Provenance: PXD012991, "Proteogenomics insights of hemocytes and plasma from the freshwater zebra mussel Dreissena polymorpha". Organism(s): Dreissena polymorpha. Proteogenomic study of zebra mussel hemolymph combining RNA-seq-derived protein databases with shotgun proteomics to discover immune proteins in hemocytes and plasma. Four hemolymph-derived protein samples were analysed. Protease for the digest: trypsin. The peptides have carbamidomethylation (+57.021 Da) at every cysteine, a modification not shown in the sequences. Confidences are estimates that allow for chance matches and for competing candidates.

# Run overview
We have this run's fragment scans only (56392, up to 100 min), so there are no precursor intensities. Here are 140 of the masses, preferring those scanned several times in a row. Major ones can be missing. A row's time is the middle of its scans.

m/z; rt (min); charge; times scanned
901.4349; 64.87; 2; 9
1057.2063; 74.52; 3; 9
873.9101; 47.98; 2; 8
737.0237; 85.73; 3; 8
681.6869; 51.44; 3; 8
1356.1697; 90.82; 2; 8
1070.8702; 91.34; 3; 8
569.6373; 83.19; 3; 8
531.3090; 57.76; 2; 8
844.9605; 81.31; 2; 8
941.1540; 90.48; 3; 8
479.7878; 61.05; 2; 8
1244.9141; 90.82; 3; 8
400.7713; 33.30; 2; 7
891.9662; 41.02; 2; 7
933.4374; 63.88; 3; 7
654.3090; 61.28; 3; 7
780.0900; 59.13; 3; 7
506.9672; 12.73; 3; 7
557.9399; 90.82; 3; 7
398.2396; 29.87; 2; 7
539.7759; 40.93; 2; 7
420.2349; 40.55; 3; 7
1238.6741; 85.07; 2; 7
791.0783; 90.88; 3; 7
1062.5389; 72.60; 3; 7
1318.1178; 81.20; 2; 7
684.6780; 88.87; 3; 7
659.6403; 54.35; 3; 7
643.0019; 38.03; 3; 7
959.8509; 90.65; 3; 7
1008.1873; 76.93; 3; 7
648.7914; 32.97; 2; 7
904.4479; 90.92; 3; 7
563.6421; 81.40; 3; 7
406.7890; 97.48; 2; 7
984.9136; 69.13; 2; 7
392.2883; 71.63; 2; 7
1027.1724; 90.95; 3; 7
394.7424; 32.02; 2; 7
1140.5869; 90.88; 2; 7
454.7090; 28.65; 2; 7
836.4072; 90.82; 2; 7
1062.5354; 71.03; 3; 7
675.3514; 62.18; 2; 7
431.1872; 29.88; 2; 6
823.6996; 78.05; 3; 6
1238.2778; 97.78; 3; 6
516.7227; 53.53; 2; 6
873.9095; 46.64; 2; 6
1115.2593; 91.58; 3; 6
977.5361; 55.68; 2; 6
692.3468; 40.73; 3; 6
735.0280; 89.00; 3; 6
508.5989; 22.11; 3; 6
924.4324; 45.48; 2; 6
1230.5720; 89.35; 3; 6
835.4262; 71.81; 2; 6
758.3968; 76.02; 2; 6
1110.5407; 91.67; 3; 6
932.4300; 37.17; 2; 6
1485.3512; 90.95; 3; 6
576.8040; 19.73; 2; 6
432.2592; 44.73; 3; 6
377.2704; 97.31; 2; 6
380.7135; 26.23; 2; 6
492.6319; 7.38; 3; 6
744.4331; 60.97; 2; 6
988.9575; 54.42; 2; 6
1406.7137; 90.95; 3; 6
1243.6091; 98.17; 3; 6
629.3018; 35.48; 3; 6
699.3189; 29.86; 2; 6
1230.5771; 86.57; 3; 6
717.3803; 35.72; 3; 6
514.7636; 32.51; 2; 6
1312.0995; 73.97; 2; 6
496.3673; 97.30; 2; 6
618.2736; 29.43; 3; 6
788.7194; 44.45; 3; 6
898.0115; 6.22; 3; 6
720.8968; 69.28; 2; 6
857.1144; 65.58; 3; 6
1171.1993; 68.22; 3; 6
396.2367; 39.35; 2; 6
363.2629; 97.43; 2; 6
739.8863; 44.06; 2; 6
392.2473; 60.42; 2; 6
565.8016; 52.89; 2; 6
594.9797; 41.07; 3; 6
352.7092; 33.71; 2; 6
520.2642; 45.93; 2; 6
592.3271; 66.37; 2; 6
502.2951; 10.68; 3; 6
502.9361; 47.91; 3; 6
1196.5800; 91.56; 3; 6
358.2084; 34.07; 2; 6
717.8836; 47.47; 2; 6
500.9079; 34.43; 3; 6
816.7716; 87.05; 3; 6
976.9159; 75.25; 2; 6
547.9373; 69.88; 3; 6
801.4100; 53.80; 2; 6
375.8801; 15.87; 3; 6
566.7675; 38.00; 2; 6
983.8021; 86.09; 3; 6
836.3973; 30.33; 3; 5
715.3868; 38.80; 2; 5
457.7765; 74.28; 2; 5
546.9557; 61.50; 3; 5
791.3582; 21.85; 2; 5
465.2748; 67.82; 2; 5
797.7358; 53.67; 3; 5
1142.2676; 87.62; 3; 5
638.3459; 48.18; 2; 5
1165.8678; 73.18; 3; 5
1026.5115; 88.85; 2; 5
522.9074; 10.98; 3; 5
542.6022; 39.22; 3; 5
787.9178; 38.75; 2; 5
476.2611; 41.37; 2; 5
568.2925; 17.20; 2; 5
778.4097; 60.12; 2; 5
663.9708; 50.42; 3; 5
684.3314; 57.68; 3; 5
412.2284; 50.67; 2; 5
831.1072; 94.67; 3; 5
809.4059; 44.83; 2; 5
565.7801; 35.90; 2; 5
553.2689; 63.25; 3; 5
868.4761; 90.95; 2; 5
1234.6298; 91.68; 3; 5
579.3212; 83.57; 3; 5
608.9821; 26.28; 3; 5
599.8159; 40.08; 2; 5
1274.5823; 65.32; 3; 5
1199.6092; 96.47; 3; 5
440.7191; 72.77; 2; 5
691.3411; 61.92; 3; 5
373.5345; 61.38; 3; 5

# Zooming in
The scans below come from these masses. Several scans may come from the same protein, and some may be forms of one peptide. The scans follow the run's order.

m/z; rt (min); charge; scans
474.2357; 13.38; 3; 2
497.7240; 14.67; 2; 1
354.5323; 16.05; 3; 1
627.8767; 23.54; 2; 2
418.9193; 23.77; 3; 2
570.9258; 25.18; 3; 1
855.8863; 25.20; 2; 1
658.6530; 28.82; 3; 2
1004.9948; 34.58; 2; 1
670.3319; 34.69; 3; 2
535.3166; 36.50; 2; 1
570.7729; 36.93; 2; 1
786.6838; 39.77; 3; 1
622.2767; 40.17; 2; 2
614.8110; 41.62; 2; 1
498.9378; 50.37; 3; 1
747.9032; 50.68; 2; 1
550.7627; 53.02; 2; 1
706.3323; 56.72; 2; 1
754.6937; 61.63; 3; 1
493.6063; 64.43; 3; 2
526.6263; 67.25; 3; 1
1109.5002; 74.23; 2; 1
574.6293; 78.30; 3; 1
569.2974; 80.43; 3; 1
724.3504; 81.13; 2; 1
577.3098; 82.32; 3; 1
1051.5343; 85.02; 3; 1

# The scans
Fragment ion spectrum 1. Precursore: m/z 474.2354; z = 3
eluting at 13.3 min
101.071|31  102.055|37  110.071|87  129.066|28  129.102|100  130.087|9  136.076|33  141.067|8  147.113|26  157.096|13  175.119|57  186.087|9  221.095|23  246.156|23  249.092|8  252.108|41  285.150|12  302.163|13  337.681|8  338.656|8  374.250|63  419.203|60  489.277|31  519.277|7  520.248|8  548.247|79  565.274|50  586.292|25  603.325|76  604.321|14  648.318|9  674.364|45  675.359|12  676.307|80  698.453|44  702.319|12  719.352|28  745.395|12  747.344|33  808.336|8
Peptide call: RFDEQAANDKAR
Confidence in the match: firm, 99%
Ions assigned: imm. Q = 101.071, imm. E = 102.055, y1 = 175.119, int(AN) = 186.087, y2 = 246.156, y5^2 = 302.163, y6^2 = 337.681, b5^2 = 338.656, y3 = 374.250, b3 = 419.203, y4 = 489.277, a4 = 520.248, b4 = 548.247, y5-NH3 = 586.292, y5 = 603.325, y6 = 674.364, b5 = 676.307, a6 = 719.352, y7 = 745.395, b6 = 747.344

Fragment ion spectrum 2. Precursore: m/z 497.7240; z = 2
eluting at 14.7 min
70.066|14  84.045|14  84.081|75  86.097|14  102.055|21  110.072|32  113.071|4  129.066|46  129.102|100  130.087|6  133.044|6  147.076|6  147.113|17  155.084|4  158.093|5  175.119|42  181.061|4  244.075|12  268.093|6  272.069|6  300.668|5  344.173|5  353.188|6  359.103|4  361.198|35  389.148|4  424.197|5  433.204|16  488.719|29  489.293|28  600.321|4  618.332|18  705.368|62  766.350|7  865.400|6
Peptide call: ECSEKWR
Confidence in the match: firm, 99%
Ions assigned: imm. E-H2O = 84.045, imm. K-NH3 = 84.081, a1 = 102.055, imm. C(cam) = 133.044, y1-NH3 = 158.093, y1 = 175.119, b2-H2O = 272.069, y4-H2O^2 = 300.668, y2-NH3 = 344.173, y5^2 = 353.188, b3-H2O = 359.103, y2 = 361.198, y6-H2O^2 = 424.197, y6^2 = 433.204, prec-H2O^2 = 488.719, y3 = 489.293, y4-H2O = 600.321, y4 = 618.332, y5 = 705.368, y6 = 865.400

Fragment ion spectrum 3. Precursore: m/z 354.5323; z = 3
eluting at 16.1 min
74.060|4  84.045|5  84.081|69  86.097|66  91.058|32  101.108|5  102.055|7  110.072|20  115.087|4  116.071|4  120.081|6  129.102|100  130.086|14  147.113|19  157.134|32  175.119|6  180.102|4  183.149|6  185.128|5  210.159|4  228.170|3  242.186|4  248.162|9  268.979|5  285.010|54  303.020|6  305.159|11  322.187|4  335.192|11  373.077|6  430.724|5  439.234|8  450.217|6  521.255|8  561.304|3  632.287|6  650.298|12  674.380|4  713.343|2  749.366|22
Peptide call: AIKVEADSTK
Confidence in the match: firm, 99%
Ions assigned: y1^2 = 74.060, imm. E-H2O = 84.045, imm. K-NH3 = 84.081, imm. L/I = 86.097, imm. K = 101.108, imm. E = 102.055, y2-NH3^2 = 116.071, y1-H2O = 129.102, y1-NH3 = 130.086, y1 = 147.113, a2 = 157.134, b2 = 185.128, y2 = 248.162, y3 = 335.192, y8-NH3^2 = 430.724, y8^2 = 439.234, y4 = 450.217, y5 = 521.255, y6-H2O = 632.287, y6 = 650.298, y7 = 749.366

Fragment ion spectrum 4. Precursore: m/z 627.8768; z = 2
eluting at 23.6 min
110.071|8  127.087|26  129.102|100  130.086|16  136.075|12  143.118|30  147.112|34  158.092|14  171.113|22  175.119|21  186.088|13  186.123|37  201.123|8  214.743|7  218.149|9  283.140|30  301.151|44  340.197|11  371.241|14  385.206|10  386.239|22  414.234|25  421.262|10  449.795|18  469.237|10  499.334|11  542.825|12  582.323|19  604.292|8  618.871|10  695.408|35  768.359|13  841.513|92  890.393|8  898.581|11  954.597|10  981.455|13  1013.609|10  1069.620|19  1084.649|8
Peptide call: GKDIPNKELLK
Confidence in the match: good, 90%
Ions assigned: y1-H2O = 129.102, y1-NH3 = 130.086, y1 = 147.112, b2 = 186.123, b3-H2O = 283.140, b3 = 301.151, int(PNK) = 340.197, a4 = 386.239, b4 = 414.234, y7^2 = 421.262, int(PNKE) = 469.237, int(PNKEL) = 582.323, prec-H2O^2 = 618.871, int(PNKELL) = 695.408, y7 = 841.513, y8 = 954.597, y9 = 1069.620

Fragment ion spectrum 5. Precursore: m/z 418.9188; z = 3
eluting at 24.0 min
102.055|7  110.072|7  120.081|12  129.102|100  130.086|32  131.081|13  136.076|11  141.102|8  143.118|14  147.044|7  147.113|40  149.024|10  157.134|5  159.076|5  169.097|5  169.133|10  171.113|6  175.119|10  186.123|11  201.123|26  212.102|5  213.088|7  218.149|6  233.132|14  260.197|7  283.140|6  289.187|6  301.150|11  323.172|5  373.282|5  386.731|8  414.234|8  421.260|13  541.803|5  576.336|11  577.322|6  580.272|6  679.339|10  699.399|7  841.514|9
The same neutral mass as scan 4, at another charge and at about the same time. Shared peaks include scan 4's b2, b3, b4, y1, y7 and y7^2.
Peptide call: GKDIPNKELLK
Confidence in the match: firm, 99%
Ions assigned: imm. E = 102.055, y1-H2O = 129.102, y1-NH3 = 130.086, y1 = 147.113, b2-NH3 = 169.097, b2 = 186.123, y2 = 260.197, b3-H2O = 283.140, b3 = 301.150, y3 = 373.282, b4 = 414.234, y7^2 = 421.260, y7 = 841.514

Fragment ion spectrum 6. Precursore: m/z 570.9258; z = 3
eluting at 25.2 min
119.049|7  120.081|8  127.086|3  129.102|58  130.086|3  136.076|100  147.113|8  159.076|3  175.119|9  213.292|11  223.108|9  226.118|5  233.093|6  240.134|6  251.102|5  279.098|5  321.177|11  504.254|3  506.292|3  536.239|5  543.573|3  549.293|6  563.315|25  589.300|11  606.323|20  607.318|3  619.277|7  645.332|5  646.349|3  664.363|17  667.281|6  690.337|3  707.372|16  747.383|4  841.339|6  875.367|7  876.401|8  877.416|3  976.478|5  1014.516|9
Peptide call: YDKEMSSYTGGK(+43.01)SSK
Confidence in the match: good, 85%
Ions assigned: y1-H2O = 129.102, y1-NH3 = 130.086, imm. Y = 136.076, y1 = 147.113, int(TG) = 159.076, a2 = 251.102, b2 = 279.098, y3 = 321.177, b4 = 536.239, y5 = 549.293, y6-NH3 = 589.300, y6 = 606.323, b5 = 667.281, y7-NH3 = 690.337, y7 = 707.372, b7 = 841.339

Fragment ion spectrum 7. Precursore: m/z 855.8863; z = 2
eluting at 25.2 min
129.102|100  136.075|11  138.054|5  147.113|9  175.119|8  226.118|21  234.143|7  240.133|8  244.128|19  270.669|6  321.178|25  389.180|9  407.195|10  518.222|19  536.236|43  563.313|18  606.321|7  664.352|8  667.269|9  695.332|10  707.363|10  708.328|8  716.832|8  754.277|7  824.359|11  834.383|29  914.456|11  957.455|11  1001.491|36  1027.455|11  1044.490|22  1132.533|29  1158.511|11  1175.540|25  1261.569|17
The same neutral mass as scan 6, in a different charge state and at about the same time. The peaks in common include scan 6's b4, b5, y1, y3, y6 and y7.
Peptide call: YDKEMSSYTGGK(+43.01)SSK
Confidence in the match: good, 85%
Ions assigned: y1-H2O = 129.102, imm. Y = 136.075, y1 = 147.113, y2 = 234.143, int(DK) = 244.128, y3 = 321.178, b3-H2O = 389.180, b3 = 407.195, b4-H2O = 518.222, b4 = 536.236, y6 = 606.321, b5 = 667.269, y7 = 707.363, y13-NH3^2 = 708.328, y13^2 = 716.832, y9 = 957.455, y10-NH3 = 1027.455, y10 = 1044.490, y11-NH3 = 1158.511, y11 = 1175.540

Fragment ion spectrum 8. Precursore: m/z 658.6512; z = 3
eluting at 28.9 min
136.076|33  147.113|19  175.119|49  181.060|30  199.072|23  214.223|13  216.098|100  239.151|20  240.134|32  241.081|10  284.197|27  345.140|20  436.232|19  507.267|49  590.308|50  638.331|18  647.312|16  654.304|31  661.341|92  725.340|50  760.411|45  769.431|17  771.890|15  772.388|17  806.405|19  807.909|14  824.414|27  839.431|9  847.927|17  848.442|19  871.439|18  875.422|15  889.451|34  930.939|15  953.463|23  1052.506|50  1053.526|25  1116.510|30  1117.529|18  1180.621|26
Peptide call: SQEEQKKYEVAM(+15.99)ANFR
Confidence in the match: firm, 99%
Ions assigned: imm. Y = 136.076, y1 = 175.119, b2-NH3 = 199.072, b2 = 216.098, b3 = 345.140, y3 = 436.232, y4 = 507.267, y5-CH4SO = 590.308, y5 = 654.304, y6-CH4SO = 661.341, y6 = 725.340, y7-CH4SO = 760.411, y13-H2O^2 = 806.405, y7 = 824.414, y8-CH4SO = 889.451, y9 = 1116.510

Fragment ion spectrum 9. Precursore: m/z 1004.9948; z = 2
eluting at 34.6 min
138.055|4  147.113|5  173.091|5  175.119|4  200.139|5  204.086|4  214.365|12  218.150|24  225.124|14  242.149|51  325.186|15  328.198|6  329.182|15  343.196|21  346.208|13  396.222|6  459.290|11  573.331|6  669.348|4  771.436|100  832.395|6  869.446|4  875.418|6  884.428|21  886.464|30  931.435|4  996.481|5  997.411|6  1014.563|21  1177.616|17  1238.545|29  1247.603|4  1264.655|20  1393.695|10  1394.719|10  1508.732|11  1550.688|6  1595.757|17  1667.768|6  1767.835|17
Peptide call: LQTASDESYKDPTNLQAK
Confidence in the match: firm, 99%
Ions assigned: y1 = 147.113, int(TA) = 173.091, y2-H2O = 200.139, y2 = 218.150, b2-NH3 = 225.124, b2 = 242.149, b3-H2O = 325.186, y3-H2O = 328.198, y3-NH3 = 329.182, b3 = 343.196, y3 = 346.208, b4-H2O = 396.222, y4 = 459.290, y5 = 573.331, y7 = 771.436, b15^2 = 832.395, y8-NH3 = 869.446, y16-H2O^2 = 875.418, y16^2 = 884.428, y8 = 886.464, prec-NH3^2 = 996.481, y9 = 1014.563, y10 = 1177.616, b11 = 1238.545, y11 = 1264.655, y12 = 1393.695, y13 = 1508.732, b14 = 1550.688, y14 = 1595.757, y16 = 1767.835

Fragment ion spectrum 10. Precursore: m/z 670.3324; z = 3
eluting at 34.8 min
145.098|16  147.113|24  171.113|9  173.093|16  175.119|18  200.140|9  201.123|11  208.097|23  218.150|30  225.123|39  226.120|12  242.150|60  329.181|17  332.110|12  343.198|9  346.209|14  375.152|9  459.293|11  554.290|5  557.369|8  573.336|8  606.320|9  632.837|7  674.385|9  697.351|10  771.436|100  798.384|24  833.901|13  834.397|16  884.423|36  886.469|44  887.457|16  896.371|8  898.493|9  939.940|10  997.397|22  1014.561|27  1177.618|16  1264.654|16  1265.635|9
The same neutral mass as scan 9, at another charge and at about the same time. Shared peaks include that scan's y4, y5, y7, y8, y9, y10, y11 and y16^2.
Peptide call: LQTASDESYKDPTNLQAK
Confidence in the match: firm, 99%
Ions assigned: int(TA-CO) = 145.098, y1 = 147.113, int(TA) = 173.093, y2-H2O = 200.140, y2-NH3 = 201.123, y2 = 218.150, b2-NH3 = 225.123, b2 = 242.150, y3-NH3 = 329.181, int(SDE) = 332.110, b3 = 343.198, y3 = 346.209, int(TASD) = 375.152, y4 = 459.293, int(PTNLQ) = 554.290, y5 = 573.336, y11^2 = 632.837, y6 = 674.385, y12^2 = 697.351, y7 = 771.436, y14^2 = 798.384, y15^2 = 833.901, y15^2 M+1 = 834.397, y16^2 = 884.423, y8 = 886.469, y17-NH3^2 = 939.940, y9 = 1014.561, y10 = 1177.618, y11 = 1264.654

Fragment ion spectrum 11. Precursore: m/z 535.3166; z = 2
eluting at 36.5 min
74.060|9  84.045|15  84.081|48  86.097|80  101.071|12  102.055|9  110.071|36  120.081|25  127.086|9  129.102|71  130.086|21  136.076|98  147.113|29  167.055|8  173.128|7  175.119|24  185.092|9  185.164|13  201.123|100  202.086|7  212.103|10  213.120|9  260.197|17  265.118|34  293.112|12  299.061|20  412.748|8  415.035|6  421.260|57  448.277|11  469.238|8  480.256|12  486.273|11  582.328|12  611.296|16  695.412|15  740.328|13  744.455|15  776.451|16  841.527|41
Compared with scan 5, the neutral mass is about 185.12 Da lighter. Recurring here: scan 5's y1, y2 and y7^2.
Peptide call: DIPNKELLK
Confidence in the match: firm, 99%
Ions assigned: imm. E-H2O = 84.045, imm. K-NH3 = 84.081, imm. L/I = 86.097, imm. E = 102.055, y1-H2O = 129.102, y1-NH3 = 130.086, y1 = 147.113, a2 = 201.123, y2 = 260.197, y7-NH3^2 = 412.748, y7^2 = 421.260, int(PNKE) = 469.238, int(PNKEL) = 582.328, int(PNKELL) = 695.412, y6 = 744.455

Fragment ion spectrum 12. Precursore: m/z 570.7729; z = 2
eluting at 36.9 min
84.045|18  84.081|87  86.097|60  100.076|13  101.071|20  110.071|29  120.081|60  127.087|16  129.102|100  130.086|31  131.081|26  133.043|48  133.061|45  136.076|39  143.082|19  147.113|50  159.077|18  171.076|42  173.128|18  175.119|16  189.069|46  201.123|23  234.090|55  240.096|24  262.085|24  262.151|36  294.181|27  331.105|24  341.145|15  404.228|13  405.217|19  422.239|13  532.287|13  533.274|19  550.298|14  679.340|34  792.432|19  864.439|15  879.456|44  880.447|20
Peptide call: CTSLEQQFK
Confidence in the match: firm, 99%
Ions assigned: imm. E-H2O = 84.045, imm. K-NH3 = 84.081, imm. L/I = 86.097, imm. Q = 101.071, imm. F = 120.081, y1-H2O = 129.102, y1-NH3 = 130.086, a1 = 133.043, y1 = 147.113, int(SL-CO) = 173.128, int(SL) = 201.123, a2 = 234.090, b2 = 262.085, y2 = 294.181, b3-H2O = 331.105, y3-H2O = 404.228, y3-NH3 = 405.217, y3 = 422.239, y4-H2O = 532.287, y4-NH3 = 533.274, y4 = 550.298, y5 = 679.340, y7 = 879.456

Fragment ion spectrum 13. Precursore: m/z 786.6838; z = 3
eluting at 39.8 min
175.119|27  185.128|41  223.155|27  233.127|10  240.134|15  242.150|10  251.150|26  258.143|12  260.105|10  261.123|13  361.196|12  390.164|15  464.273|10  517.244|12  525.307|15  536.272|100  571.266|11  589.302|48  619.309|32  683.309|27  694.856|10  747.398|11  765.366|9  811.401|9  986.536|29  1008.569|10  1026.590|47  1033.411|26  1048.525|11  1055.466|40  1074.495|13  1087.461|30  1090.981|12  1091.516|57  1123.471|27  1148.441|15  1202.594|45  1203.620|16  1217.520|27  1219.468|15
Peptide call: LAGEEWREMDDSQKM(+15.99)PYEK
Confidence in the match: good, 90%
Ions assigned: b2 = 185.128, b3 = 242.150, y2-H2O = 258.143, int(PYE) = 390.164, y4 = 536.272, y9^2 = 571.266, y5-CH4SO = 619.309, y5 = 683.309, y6-CH4SO = 747.398, y6 = 811.401, y17-CH4SO^2 = 1055.466, y17^2 = 1087.461, b10 = 1217.520

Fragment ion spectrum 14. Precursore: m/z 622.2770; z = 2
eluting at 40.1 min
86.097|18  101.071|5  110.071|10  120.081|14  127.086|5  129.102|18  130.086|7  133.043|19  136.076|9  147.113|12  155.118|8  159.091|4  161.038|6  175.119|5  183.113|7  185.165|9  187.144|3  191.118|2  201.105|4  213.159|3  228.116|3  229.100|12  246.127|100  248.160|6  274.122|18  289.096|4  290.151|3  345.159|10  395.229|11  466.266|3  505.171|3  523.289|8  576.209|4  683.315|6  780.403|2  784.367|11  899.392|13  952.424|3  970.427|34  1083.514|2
Peptide call: CLADTCGAFTK
Confidence in the match: firm, 99%
Ions assigned: imm. L/I = 86.097, imm. F = 120.081, y1-H2O = 129.102, y1-NH3 = 130.086, a1 = 133.043, y1 = 147.113, a2 = 246.127, y2 = 248.160, b2 = 274.122, int(CGA) = 289.096, b3 = 345.159, y3 = 395.229, y4 = 466.266, y5 = 523.289, y6 = 683.315, y7 = 784.367, y8 = 899.392, y9-H2O = 952.424, y9 = 970.427, y10 = 1083.514

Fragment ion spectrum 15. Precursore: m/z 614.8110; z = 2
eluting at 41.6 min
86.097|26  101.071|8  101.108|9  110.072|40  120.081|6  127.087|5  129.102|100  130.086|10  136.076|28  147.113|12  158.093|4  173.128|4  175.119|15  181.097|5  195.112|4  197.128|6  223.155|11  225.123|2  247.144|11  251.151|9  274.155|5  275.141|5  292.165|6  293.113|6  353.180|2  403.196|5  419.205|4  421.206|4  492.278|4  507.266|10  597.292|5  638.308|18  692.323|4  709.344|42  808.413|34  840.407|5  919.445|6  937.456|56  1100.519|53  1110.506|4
Peptide call: KYEVAMANFR
Confidence in the match: firm, 99%
Ions assigned: a1 = 101.108, imm. F = 120.081, imm. Y = 136.076, y1-NH3 = 158.093, y1 = 175.119, b2-H2O = 274.155, b2-NH3 = 275.141, b2 = 292.165, int(YE) = 293.113, b3-H2O = 403.196, y3-NH3 = 419.205, b3 = 421.206, y4 = 507.266, y5 = 638.308, y6-NH3 = 692.323, y6 = 709.344, y7 = 808.413, y8-H2O = 919.445, y8 = 937.456, y9 = 1100.519

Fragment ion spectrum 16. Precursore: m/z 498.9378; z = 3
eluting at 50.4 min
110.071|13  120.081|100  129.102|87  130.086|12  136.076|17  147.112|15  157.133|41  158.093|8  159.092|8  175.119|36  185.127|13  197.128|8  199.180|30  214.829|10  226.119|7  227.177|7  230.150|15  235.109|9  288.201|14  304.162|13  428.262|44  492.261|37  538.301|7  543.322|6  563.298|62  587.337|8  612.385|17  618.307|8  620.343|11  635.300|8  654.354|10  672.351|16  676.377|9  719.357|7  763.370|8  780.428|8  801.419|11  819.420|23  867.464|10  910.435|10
Peptide call: ALTKEEFLAGM(+15.99)LR
Confidence in the match: firm, 99%
Ions assigned: imm. F = 120.081, a2 = 157.133, y1-NH3 = 158.093, y1 = 175.119, b2 = 185.127, int(TK) = 230.150, y2 = 288.201, y4-CH4SO = 428.262, y4 = 492.261, b5 = 543.322, y5 = 563.298, b6-H2O = 654.354, b6 = 672.351, y6 = 676.377, b7-H2O = 801.419, b7 = 819.420

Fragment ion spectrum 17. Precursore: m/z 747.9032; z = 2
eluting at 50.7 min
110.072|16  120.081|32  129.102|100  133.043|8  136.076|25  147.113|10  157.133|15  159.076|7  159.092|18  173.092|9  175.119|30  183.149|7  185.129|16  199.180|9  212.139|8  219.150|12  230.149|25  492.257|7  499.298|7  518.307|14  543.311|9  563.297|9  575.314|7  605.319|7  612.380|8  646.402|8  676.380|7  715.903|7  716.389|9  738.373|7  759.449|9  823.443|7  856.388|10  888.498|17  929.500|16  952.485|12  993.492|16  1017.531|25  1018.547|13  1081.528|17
Same neutral mass as scan 16, at another charge and at about the same time. Recurring here: scan 16's b2, b5, y1, y4, y5 and y6.
Peptide call: ALTKEEFLAGM(+15.99)LR
Confidence in the match: firm, 99%
Ions assigned: imm. F = 120.081, a2 = 157.133, y1 = 175.119, b2 = 185.129, y4 = 492.257, y5-CH4SO = 499.298, b5 = 543.311, y5 = 563.297, y10^2 = 605.319, y6-CH4SO = 612.380, y6 = 676.380, prec-CH4SO^2 = 715.903, y7-CH4SO = 759.449, y7 = 823.443, y8 = 952.485, y9-CH4SO = 1017.531, y9 = 1081.528

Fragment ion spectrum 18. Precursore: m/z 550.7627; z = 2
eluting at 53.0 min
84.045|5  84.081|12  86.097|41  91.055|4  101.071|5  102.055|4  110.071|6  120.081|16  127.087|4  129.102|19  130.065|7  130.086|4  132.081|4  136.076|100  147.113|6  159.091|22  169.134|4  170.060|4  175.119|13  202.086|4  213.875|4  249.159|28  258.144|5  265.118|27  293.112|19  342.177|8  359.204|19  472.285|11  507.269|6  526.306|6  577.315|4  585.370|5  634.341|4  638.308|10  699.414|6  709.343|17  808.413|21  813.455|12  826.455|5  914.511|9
Relative to scan 15, the neutral mass is about 128.10 Da lighter. The peaks in common include that scan's y1, y4, y5, y6 and y7. Moved by the same mass: scan 15's b3 to 293.112 (b2 here).
Peptide call: YEVAMANFR
Confidence in the match: firm, 99%
Ions assigned: imm. E-H2O = 84.045, imm. E = 102.055, imm. F = 120.081, imm. Y = 136.076, y1 = 175.119, a2 = 265.118, b2 = 293.112, y4 = 507.269, y5 = 638.308, y6 = 709.343, y7 = 808.413
Another precursor seems to contribute: WTNNLLPSR, 2+, precursor 550.80. Ions: y3 = 359.204, y4 = 472.285, y5 = 585.370, y6 = 699.414, y7 = 813.455, y8 = 914.511

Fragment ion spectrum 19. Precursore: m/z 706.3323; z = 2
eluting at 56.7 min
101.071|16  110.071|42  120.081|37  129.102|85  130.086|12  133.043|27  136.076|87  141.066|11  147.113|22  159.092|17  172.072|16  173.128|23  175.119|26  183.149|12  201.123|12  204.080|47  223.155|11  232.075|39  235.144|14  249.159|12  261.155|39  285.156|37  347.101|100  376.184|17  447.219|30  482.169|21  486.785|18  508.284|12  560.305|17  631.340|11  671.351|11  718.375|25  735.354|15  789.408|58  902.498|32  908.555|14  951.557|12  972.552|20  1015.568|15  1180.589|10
Peptide call: CADYIASAIADGGK
Confidence in the match: firm, 99%
Ions assigned: y1-H2O = 129.102, y1-NH3 = 130.086, a1 = 133.043, imm. Y = 136.076, y1 = 147.113, a2 = 204.080, b2 = 232.075, y3 = 261.155, b3 = 347.101, y4 = 376.184, y5 = 447.219, y6 = 560.305, y7 = 631.340, y8 = 718.375, y9 = 789.408, y10 = 902.498, y12 = 1180.589

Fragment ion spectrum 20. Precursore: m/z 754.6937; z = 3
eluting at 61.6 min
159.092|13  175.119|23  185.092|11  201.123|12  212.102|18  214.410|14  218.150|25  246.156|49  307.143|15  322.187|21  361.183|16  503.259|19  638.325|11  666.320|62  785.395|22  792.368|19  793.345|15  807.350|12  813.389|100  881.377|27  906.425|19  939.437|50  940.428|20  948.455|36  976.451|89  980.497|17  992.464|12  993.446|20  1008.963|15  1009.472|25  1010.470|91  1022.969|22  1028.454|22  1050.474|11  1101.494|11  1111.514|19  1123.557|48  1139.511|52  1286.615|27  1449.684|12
Peptide call: RSTSAYFYYLAFCREEAK
Confidence in the match: firm, 99%
Ions assigned: y2-NH3 = 201.123, y2 = 218.150, b5 = 503.259, a6 = 638.325, b6 = 666.320, a7 = 785.395, y6 = 792.368, b7 = 813.389, y7 = 939.437, a8 = 948.455, b8 = 976.451, y8-H2O = 992.464, y8-NH3 = 993.446, y8 = 1010.470, b16^2 = 1022.969, a9 = 1111.514, y9 = 1123.557, b9 = 1139.511, y10 = 1286.615, y11 = 1449.684

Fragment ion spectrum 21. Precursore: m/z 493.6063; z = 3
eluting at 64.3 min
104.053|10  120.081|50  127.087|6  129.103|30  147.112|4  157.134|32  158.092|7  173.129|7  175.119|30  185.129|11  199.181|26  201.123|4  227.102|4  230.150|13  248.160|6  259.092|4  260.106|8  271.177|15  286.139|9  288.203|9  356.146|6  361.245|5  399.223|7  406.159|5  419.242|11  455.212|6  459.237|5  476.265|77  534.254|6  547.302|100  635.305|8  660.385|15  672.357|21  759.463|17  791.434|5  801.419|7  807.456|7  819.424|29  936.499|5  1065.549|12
Compared with scan 16, this peptide measures about 15.99 Da lighter. The peaks in common include that scan's b2, b6, b7, y1 and y2. Moved by the same mass: scan 16's y4 to 476.265, y5 to 547.302, y6 to 660.385.
Peptide call: ALTKEEFLAGMLR
Confidence in the match: firm, 99%
Ions assigned: imm. M = 104.053, imm. F = 120.081, a2 = 157.134, y1-NH3 = 158.092, y1 = 175.119, b2 = 185.129, int(TK) = 230.150, int(EE) = 259.092, int(AGM) = 260.106, y2-NH3 = 271.177, y2 = 288.203, int(EEF) = 406.159, y3 = 419.242, y4-NH3 = 459.237, y4 = 476.265, int(KEEF) = 534.254, y5 = 547.302, y6 = 660.385, b6 = 672.357, a7 = 791.434, b7-H2O = 801.419, y7 = 807.456, b7 = 819.424, y8 = 936.499, y9 = 1065.549

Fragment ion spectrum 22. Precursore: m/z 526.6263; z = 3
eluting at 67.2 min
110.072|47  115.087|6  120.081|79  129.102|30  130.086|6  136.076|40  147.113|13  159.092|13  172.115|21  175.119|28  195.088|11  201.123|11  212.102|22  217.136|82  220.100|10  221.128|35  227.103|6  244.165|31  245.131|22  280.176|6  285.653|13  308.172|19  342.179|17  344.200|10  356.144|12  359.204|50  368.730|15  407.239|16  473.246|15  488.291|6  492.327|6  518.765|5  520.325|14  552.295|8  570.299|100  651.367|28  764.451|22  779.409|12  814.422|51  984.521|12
Peptide call: MIVIHGIPFPNPSR
Confidence in the match: firm, 99%
Ions assigned: imm. H = 110.072, imm. F = 120.081, y1 = 175.119, int(HG) = 195.088, int(PN) = 212.102, a2 = 217.136, b2 = 245.131, y5^2 = 285.653, int(IHG) = 308.172, y3-NH3 = 342.179, b3 = 344.200, y3 = 359.204, int(VIHG) = 407.239, y4 = 473.246, y5-H2O = 552.295, y5 = 570.299, b6 = 651.367, b7 = 764.451, y7 = 814.422, y9 = 984.521

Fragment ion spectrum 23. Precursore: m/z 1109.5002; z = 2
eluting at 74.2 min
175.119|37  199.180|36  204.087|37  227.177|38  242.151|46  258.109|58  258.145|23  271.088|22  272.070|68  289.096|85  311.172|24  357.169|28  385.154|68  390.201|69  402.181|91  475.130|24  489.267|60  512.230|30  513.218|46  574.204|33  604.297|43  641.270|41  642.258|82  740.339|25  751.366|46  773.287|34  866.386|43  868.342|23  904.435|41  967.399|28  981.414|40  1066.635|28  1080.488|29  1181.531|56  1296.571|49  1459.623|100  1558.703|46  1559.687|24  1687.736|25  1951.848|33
Peptide call: QCLQEVYDTVDDFDVNEK isolated at M+1
Confidence in the match: good, 90%
Ions assigned: int(LQ) = 242.151, int(QE) = 258.109, y2-H2O = 258.145, b2-H2O = 271.088, b2-NH3 = 272.070, b2 = 289.096, b3-NH3 = 385.154, y3 = 390.201, b3 = 402.181, y4 = 489.267, b4-H2O = 512.230, b4-NH3 = 513.218, y5 = 604.297, b5-H2O = 641.270, b5-NH3 = 642.258, b6-H2O = 740.339, y6 = 751.366, y7 = 866.386, y8 = 981.414, y9 = 1080.488, y10 = 1181.531, y11 = 1296.571, y12 = 1459.623, y13 = 1558.703, y14 = 1687.736

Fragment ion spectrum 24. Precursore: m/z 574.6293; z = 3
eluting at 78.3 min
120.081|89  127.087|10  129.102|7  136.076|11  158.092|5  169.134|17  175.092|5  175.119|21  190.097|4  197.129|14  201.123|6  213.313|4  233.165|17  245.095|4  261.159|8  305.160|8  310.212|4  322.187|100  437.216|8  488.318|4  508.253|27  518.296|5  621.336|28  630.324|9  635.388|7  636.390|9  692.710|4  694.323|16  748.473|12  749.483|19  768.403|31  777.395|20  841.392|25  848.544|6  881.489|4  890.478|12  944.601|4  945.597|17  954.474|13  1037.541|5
Peptide call: KPM(+15.99)TGYFLFLADFR
Confidence in the match: firm, 99%
Ions assigned: imm. F = 120.081, imm. Y = 136.076, y1-NH3 = 158.092, y1 = 175.119, int(FL-CO) = 233.165, int(PM(+15.99)) = 245.095, int(FL) = 261.159, y2-NH3 = 305.160, y2 = 322.187, y3 = 437.216, y4 = 508.253, y5 = 621.336, b6-CH4SO = 630.324, b6 = 694.323, y6 = 768.403, b7-CH4SO = 777.395, b7 = 841.392, y7 = 881.489, b8-CH4SO = 890.478, b8 = 954.474, b9-CH4SO = 1037.541

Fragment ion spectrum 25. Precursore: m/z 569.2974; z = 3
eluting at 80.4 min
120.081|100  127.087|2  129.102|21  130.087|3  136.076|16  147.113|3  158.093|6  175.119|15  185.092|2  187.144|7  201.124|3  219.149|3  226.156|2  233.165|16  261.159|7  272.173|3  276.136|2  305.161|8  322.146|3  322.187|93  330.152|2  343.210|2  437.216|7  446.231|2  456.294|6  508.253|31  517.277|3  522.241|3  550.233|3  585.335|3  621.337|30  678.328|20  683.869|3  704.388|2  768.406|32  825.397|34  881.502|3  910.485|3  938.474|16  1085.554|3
Against scan 24, this peptide measures about 16.00 Da lighter. The peaks in common include that scan's y1, y2, y3, y4, y5, y6 and y7. Moved by the same mass: that scan's b6 to 678.328, b7 to 825.397, b8 to 938.474.
Peptide call: KPMTGYFLFLADFR
Confidence in the match: firm, 99%
Ions assigned: imm. F = 120.081, imm. Y = 136.076, y1-NH3 = 158.093, y1 = 175.119, b2 = 226.156, int(FL-CO) = 233.165, int(FL) = 261.159, y2-NH3 = 305.161, y2 = 322.187, int(PMT) = 330.152, y3 = 437.216, y4 = 508.253, int(PMTGY) = 550.233, y5 = 621.337, b6 = 678.328, y6 = 768.406, b7 = 825.397, y7 = 881.502, a8 = 910.485, b8 = 938.474, b9 = 1085.554

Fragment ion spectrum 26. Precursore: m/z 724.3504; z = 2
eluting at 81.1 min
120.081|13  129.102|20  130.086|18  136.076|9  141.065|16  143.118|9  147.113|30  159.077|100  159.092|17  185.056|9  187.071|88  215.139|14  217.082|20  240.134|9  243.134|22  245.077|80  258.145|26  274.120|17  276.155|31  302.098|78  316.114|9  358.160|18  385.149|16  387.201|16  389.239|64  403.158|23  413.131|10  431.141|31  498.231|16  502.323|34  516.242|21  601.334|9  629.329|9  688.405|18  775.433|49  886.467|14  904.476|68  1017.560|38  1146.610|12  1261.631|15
Peptide call: DADELESWILEK
Confidence in the match: firm, 99%
Ions assigned: y1-H2O = 129.102, y1-NH3 = 130.086, y1 = 147.113, a2 = 159.077, imm. W = 159.092, b2 = 187.071, int(EL-CO) = 215.139, int(ES) = 217.082, int(EL) = 243.134, int(DE) = 245.077, y2-H2O = 258.145, int(SW) = 274.120, y2 = 276.155, b3 = 302.098, int(ADE) = 316.114, int(DEL) = 358.160, int(ESW-H2O) = 385.149, int(SWI) = 387.201, y3 = 389.239, int(ESW) = 403.158, b4-H2O = 413.131, b4 = 431.141, y4 = 502.323, int(LESW) = 516.242, y5 = 688.405, y6 = 775.433, y7-H2O = 886.467, y7 = 904.476, y8 = 1017.560, y9 = 1146.610, y10 = 1261.631

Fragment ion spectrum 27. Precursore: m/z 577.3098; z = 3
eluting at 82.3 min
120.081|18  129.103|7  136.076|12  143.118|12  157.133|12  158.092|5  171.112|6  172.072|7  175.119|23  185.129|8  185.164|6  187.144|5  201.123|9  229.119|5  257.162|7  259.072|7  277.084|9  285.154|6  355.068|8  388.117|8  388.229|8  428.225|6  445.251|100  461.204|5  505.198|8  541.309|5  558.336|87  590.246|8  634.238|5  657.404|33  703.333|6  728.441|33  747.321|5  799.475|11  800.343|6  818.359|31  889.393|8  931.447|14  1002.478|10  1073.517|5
Peptide call: AIEM(+15.99)ELDLAAVLGNVR
Confidence in the match: firm, 99%
Ions assigned: int(AV-CO) = 143.118, a2 = 157.133, y1-NH3 = 158.092, int(AV) = 171.112, int(GN) = 172.072, y1 = 175.119, b2 = 185.129, int(LD-CO) = 201.123, int(LD) = 229.119, y2-NH3 = 257.162, int(EM(+15.99)-H2O) = 259.072, int(EM(+15.99)) = 277.084, int(LGN) = 285.154, y3 = 388.229, y4-NH3 = 428.225, y4 = 445.251, b4 = 461.204, int(M(+15.99)ELD) = 505.198, y5-NH3 = 541.309, y5 = 558.336, b5 = 590.246, y6 = 657.404, b6 = 703.333, y7 = 728.441, y8 = 799.475, b7-H2O = 800.343, b7 = 818.359, b8 = 931.447, b9 = 1002.478, b10 = 1073.517

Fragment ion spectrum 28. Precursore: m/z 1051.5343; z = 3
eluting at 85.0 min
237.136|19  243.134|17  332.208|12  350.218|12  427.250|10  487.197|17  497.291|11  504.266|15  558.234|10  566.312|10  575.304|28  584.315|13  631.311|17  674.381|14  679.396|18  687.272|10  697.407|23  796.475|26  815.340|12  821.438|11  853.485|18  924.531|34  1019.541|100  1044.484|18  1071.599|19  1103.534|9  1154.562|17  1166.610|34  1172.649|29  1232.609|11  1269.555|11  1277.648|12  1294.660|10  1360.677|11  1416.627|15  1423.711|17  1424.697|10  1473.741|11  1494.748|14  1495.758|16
Peptide call: HVIFSIVGAFTPTCQAEQFPTFVADIEK
Confidence in the match: firm, 99%
Ions assigned: b2 = 237.136, int(IE) = 243.134, b3-H2O = 332.208, b3 = 350.218, b8^2 = 427.250, int(PTCQ) = 487.197, b4 = 497.291, y4 = 504.266, int(PTCQA) = 558.234, b5-H2O = 566.312, y5 = 575.304, b5 = 584.315, int(PTFVAD) = 631.311, y6 = 674.381, b6-H2O = 679.396, b6 = 697.407, b7 = 796.475, y7 = 821.438, b8 = 853.485, b9 = 924.531, y9 = 1019.541, b10 = 1071.599, y10 = 1166.610, b11 = 1172.649, y11-NH3 = 1277.648, y11 = 1294.660, y12 = 1423.711, y13 = 1494.748, y13 M+1 = 1495.758

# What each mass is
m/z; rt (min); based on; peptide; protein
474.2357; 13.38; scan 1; RFDEQAANDKAR; HMG box domain-containing protein (A0A9D4JQ96)
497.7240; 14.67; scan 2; ECSEKWR; HMG box domain-containing protein (A0A9D4JQ96)
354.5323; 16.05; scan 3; AIKVEADSTK; Peroxiredoxin-5 (A0A9D4KR41)
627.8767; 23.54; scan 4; GKDIPNKELLK; HMG box domain-containing protein (A0A9D4JQ96)
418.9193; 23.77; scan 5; GKDIPNKELLK; HMG box domain-containing protein (A0A9D4JQ96)
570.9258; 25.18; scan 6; YDKEMSSYTGGK(+43.01)SSK; HMG box domain-containing protein (A0A9D4JQ96)
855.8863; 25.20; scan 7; YDKEMSSYTGGK(+43.01)SSK; HMG box domain-containing protein (A0A9D4JQ96)
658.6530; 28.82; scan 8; SQEEQKKYEVAM(+15.99)ANFR; HMG box domain-containing protein (A0A9D4JQ96)
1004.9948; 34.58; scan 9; LQTASDESYKDPTNLQAK; Spectrin alpha chain (A0A9D4BBQ2)
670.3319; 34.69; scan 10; LQTASDESYKDPTNLQAK; Spectrin alpha chain (A0A9D4BBQ2)
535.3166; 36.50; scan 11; DIPNKELLK; HMG box domain-containing protein (A0A9D4JQ96)
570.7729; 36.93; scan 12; CTSLEQQFK; EF-hand domain-containing protein (A0A9D4HJ55)
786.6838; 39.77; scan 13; LAGEEWREMDDSQKM(+15.99)PYEK; HMG box domain-containing protein (A0A9D4JQ96)
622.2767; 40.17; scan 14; CLADTCGAFTK; Peroxiredoxin-5 (A0A9D4KR41)
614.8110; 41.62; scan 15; KYEVAMANFR; HMG box domain-containing protein (A0A9D4JQ96)
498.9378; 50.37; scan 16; ALTKEEFLAGM(+15.99)LR; EF-hand domain-containing protein (A0A9D4HJ55)
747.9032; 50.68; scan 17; ALTKEEFLAGM(+15.99)LR; EF-hand domain-containing protein (A0A9D4HJ55)
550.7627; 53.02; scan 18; YEVAMANFR; HMG box domain-containing protein (A0A9D4JQ96)
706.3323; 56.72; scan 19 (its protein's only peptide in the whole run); CADYIASAIADGGK; Dual specificity protein phosphatase (A0A9D4N5Z1) (rests on one peptide)
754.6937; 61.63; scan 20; RSTSAYFYYLAFCREEAK; HMG box domain-containing protein (A0A9D4JQ96)
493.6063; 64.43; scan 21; ALTKEEFLAGMLR; EF-hand domain-containing protein (A0A9D4HJ55)
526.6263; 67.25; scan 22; MIVIHGIPFPNPSR; Galectin (A0A9D4L801)
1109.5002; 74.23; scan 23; QCLQEVYDTVDDFDVNEK isolated at M+1; EF-hand domain-containing protein (A0A9D4HJ55)
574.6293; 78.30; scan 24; KPM(+15.99)TGYFLFLADFR; HMG box domain-containing protein (A0A9D4JQ96)
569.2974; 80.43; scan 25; KPMTGYFLFLADFR; HMG box domain-containing protein (A0A9D4JQ96)
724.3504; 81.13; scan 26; DADELESWILEK; Spectrin alpha chain (A0A9D4BBQ2)
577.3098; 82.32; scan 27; AIEM(+15.99)ELDLAAVLGNVR; Peroxiredoxin-5 (A0A9D4KR41)
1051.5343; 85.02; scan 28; HVIFSIVGAFTPTCQAEQFPTFVADIEK; Peroxiredoxin-5 (A0A9D4KR41)

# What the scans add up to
- Scans 1, 2, 4, 5, 6, 7, 8, 11, 13, 15, 18, 20, 24 and 25: 11 peptides of HMG box domain-containing protein (DPMN_122294, A0A9D4JQ96). These scans cover residues 23-40, 55-61, 70-96, 105-118, 123-152 and 154-169 of its 198 residues.
- Scans 3, 14, 27 and 28: 4 peptides of Peroxiredoxin-5 (DPMN_086553, A0A9D4KR41). These scans cover residues 65-92, 127-153 and 168-177 of its 190 residues.
- Scans 9, 10 and 26: 2 peptides of Spectrin alpha chain (DPMN_193545, A0A9D4BBQ2). These scans cover residues 55-84 of its 140 residues.
- Scans 12, 16, 17, 21 and 23: 3 peptides of EF-hand domain-containing protein (DPMN_061345, A0A9D4HJ55). These scans cover residues 32-49, 60-72 and 76-84 of its 149 residues.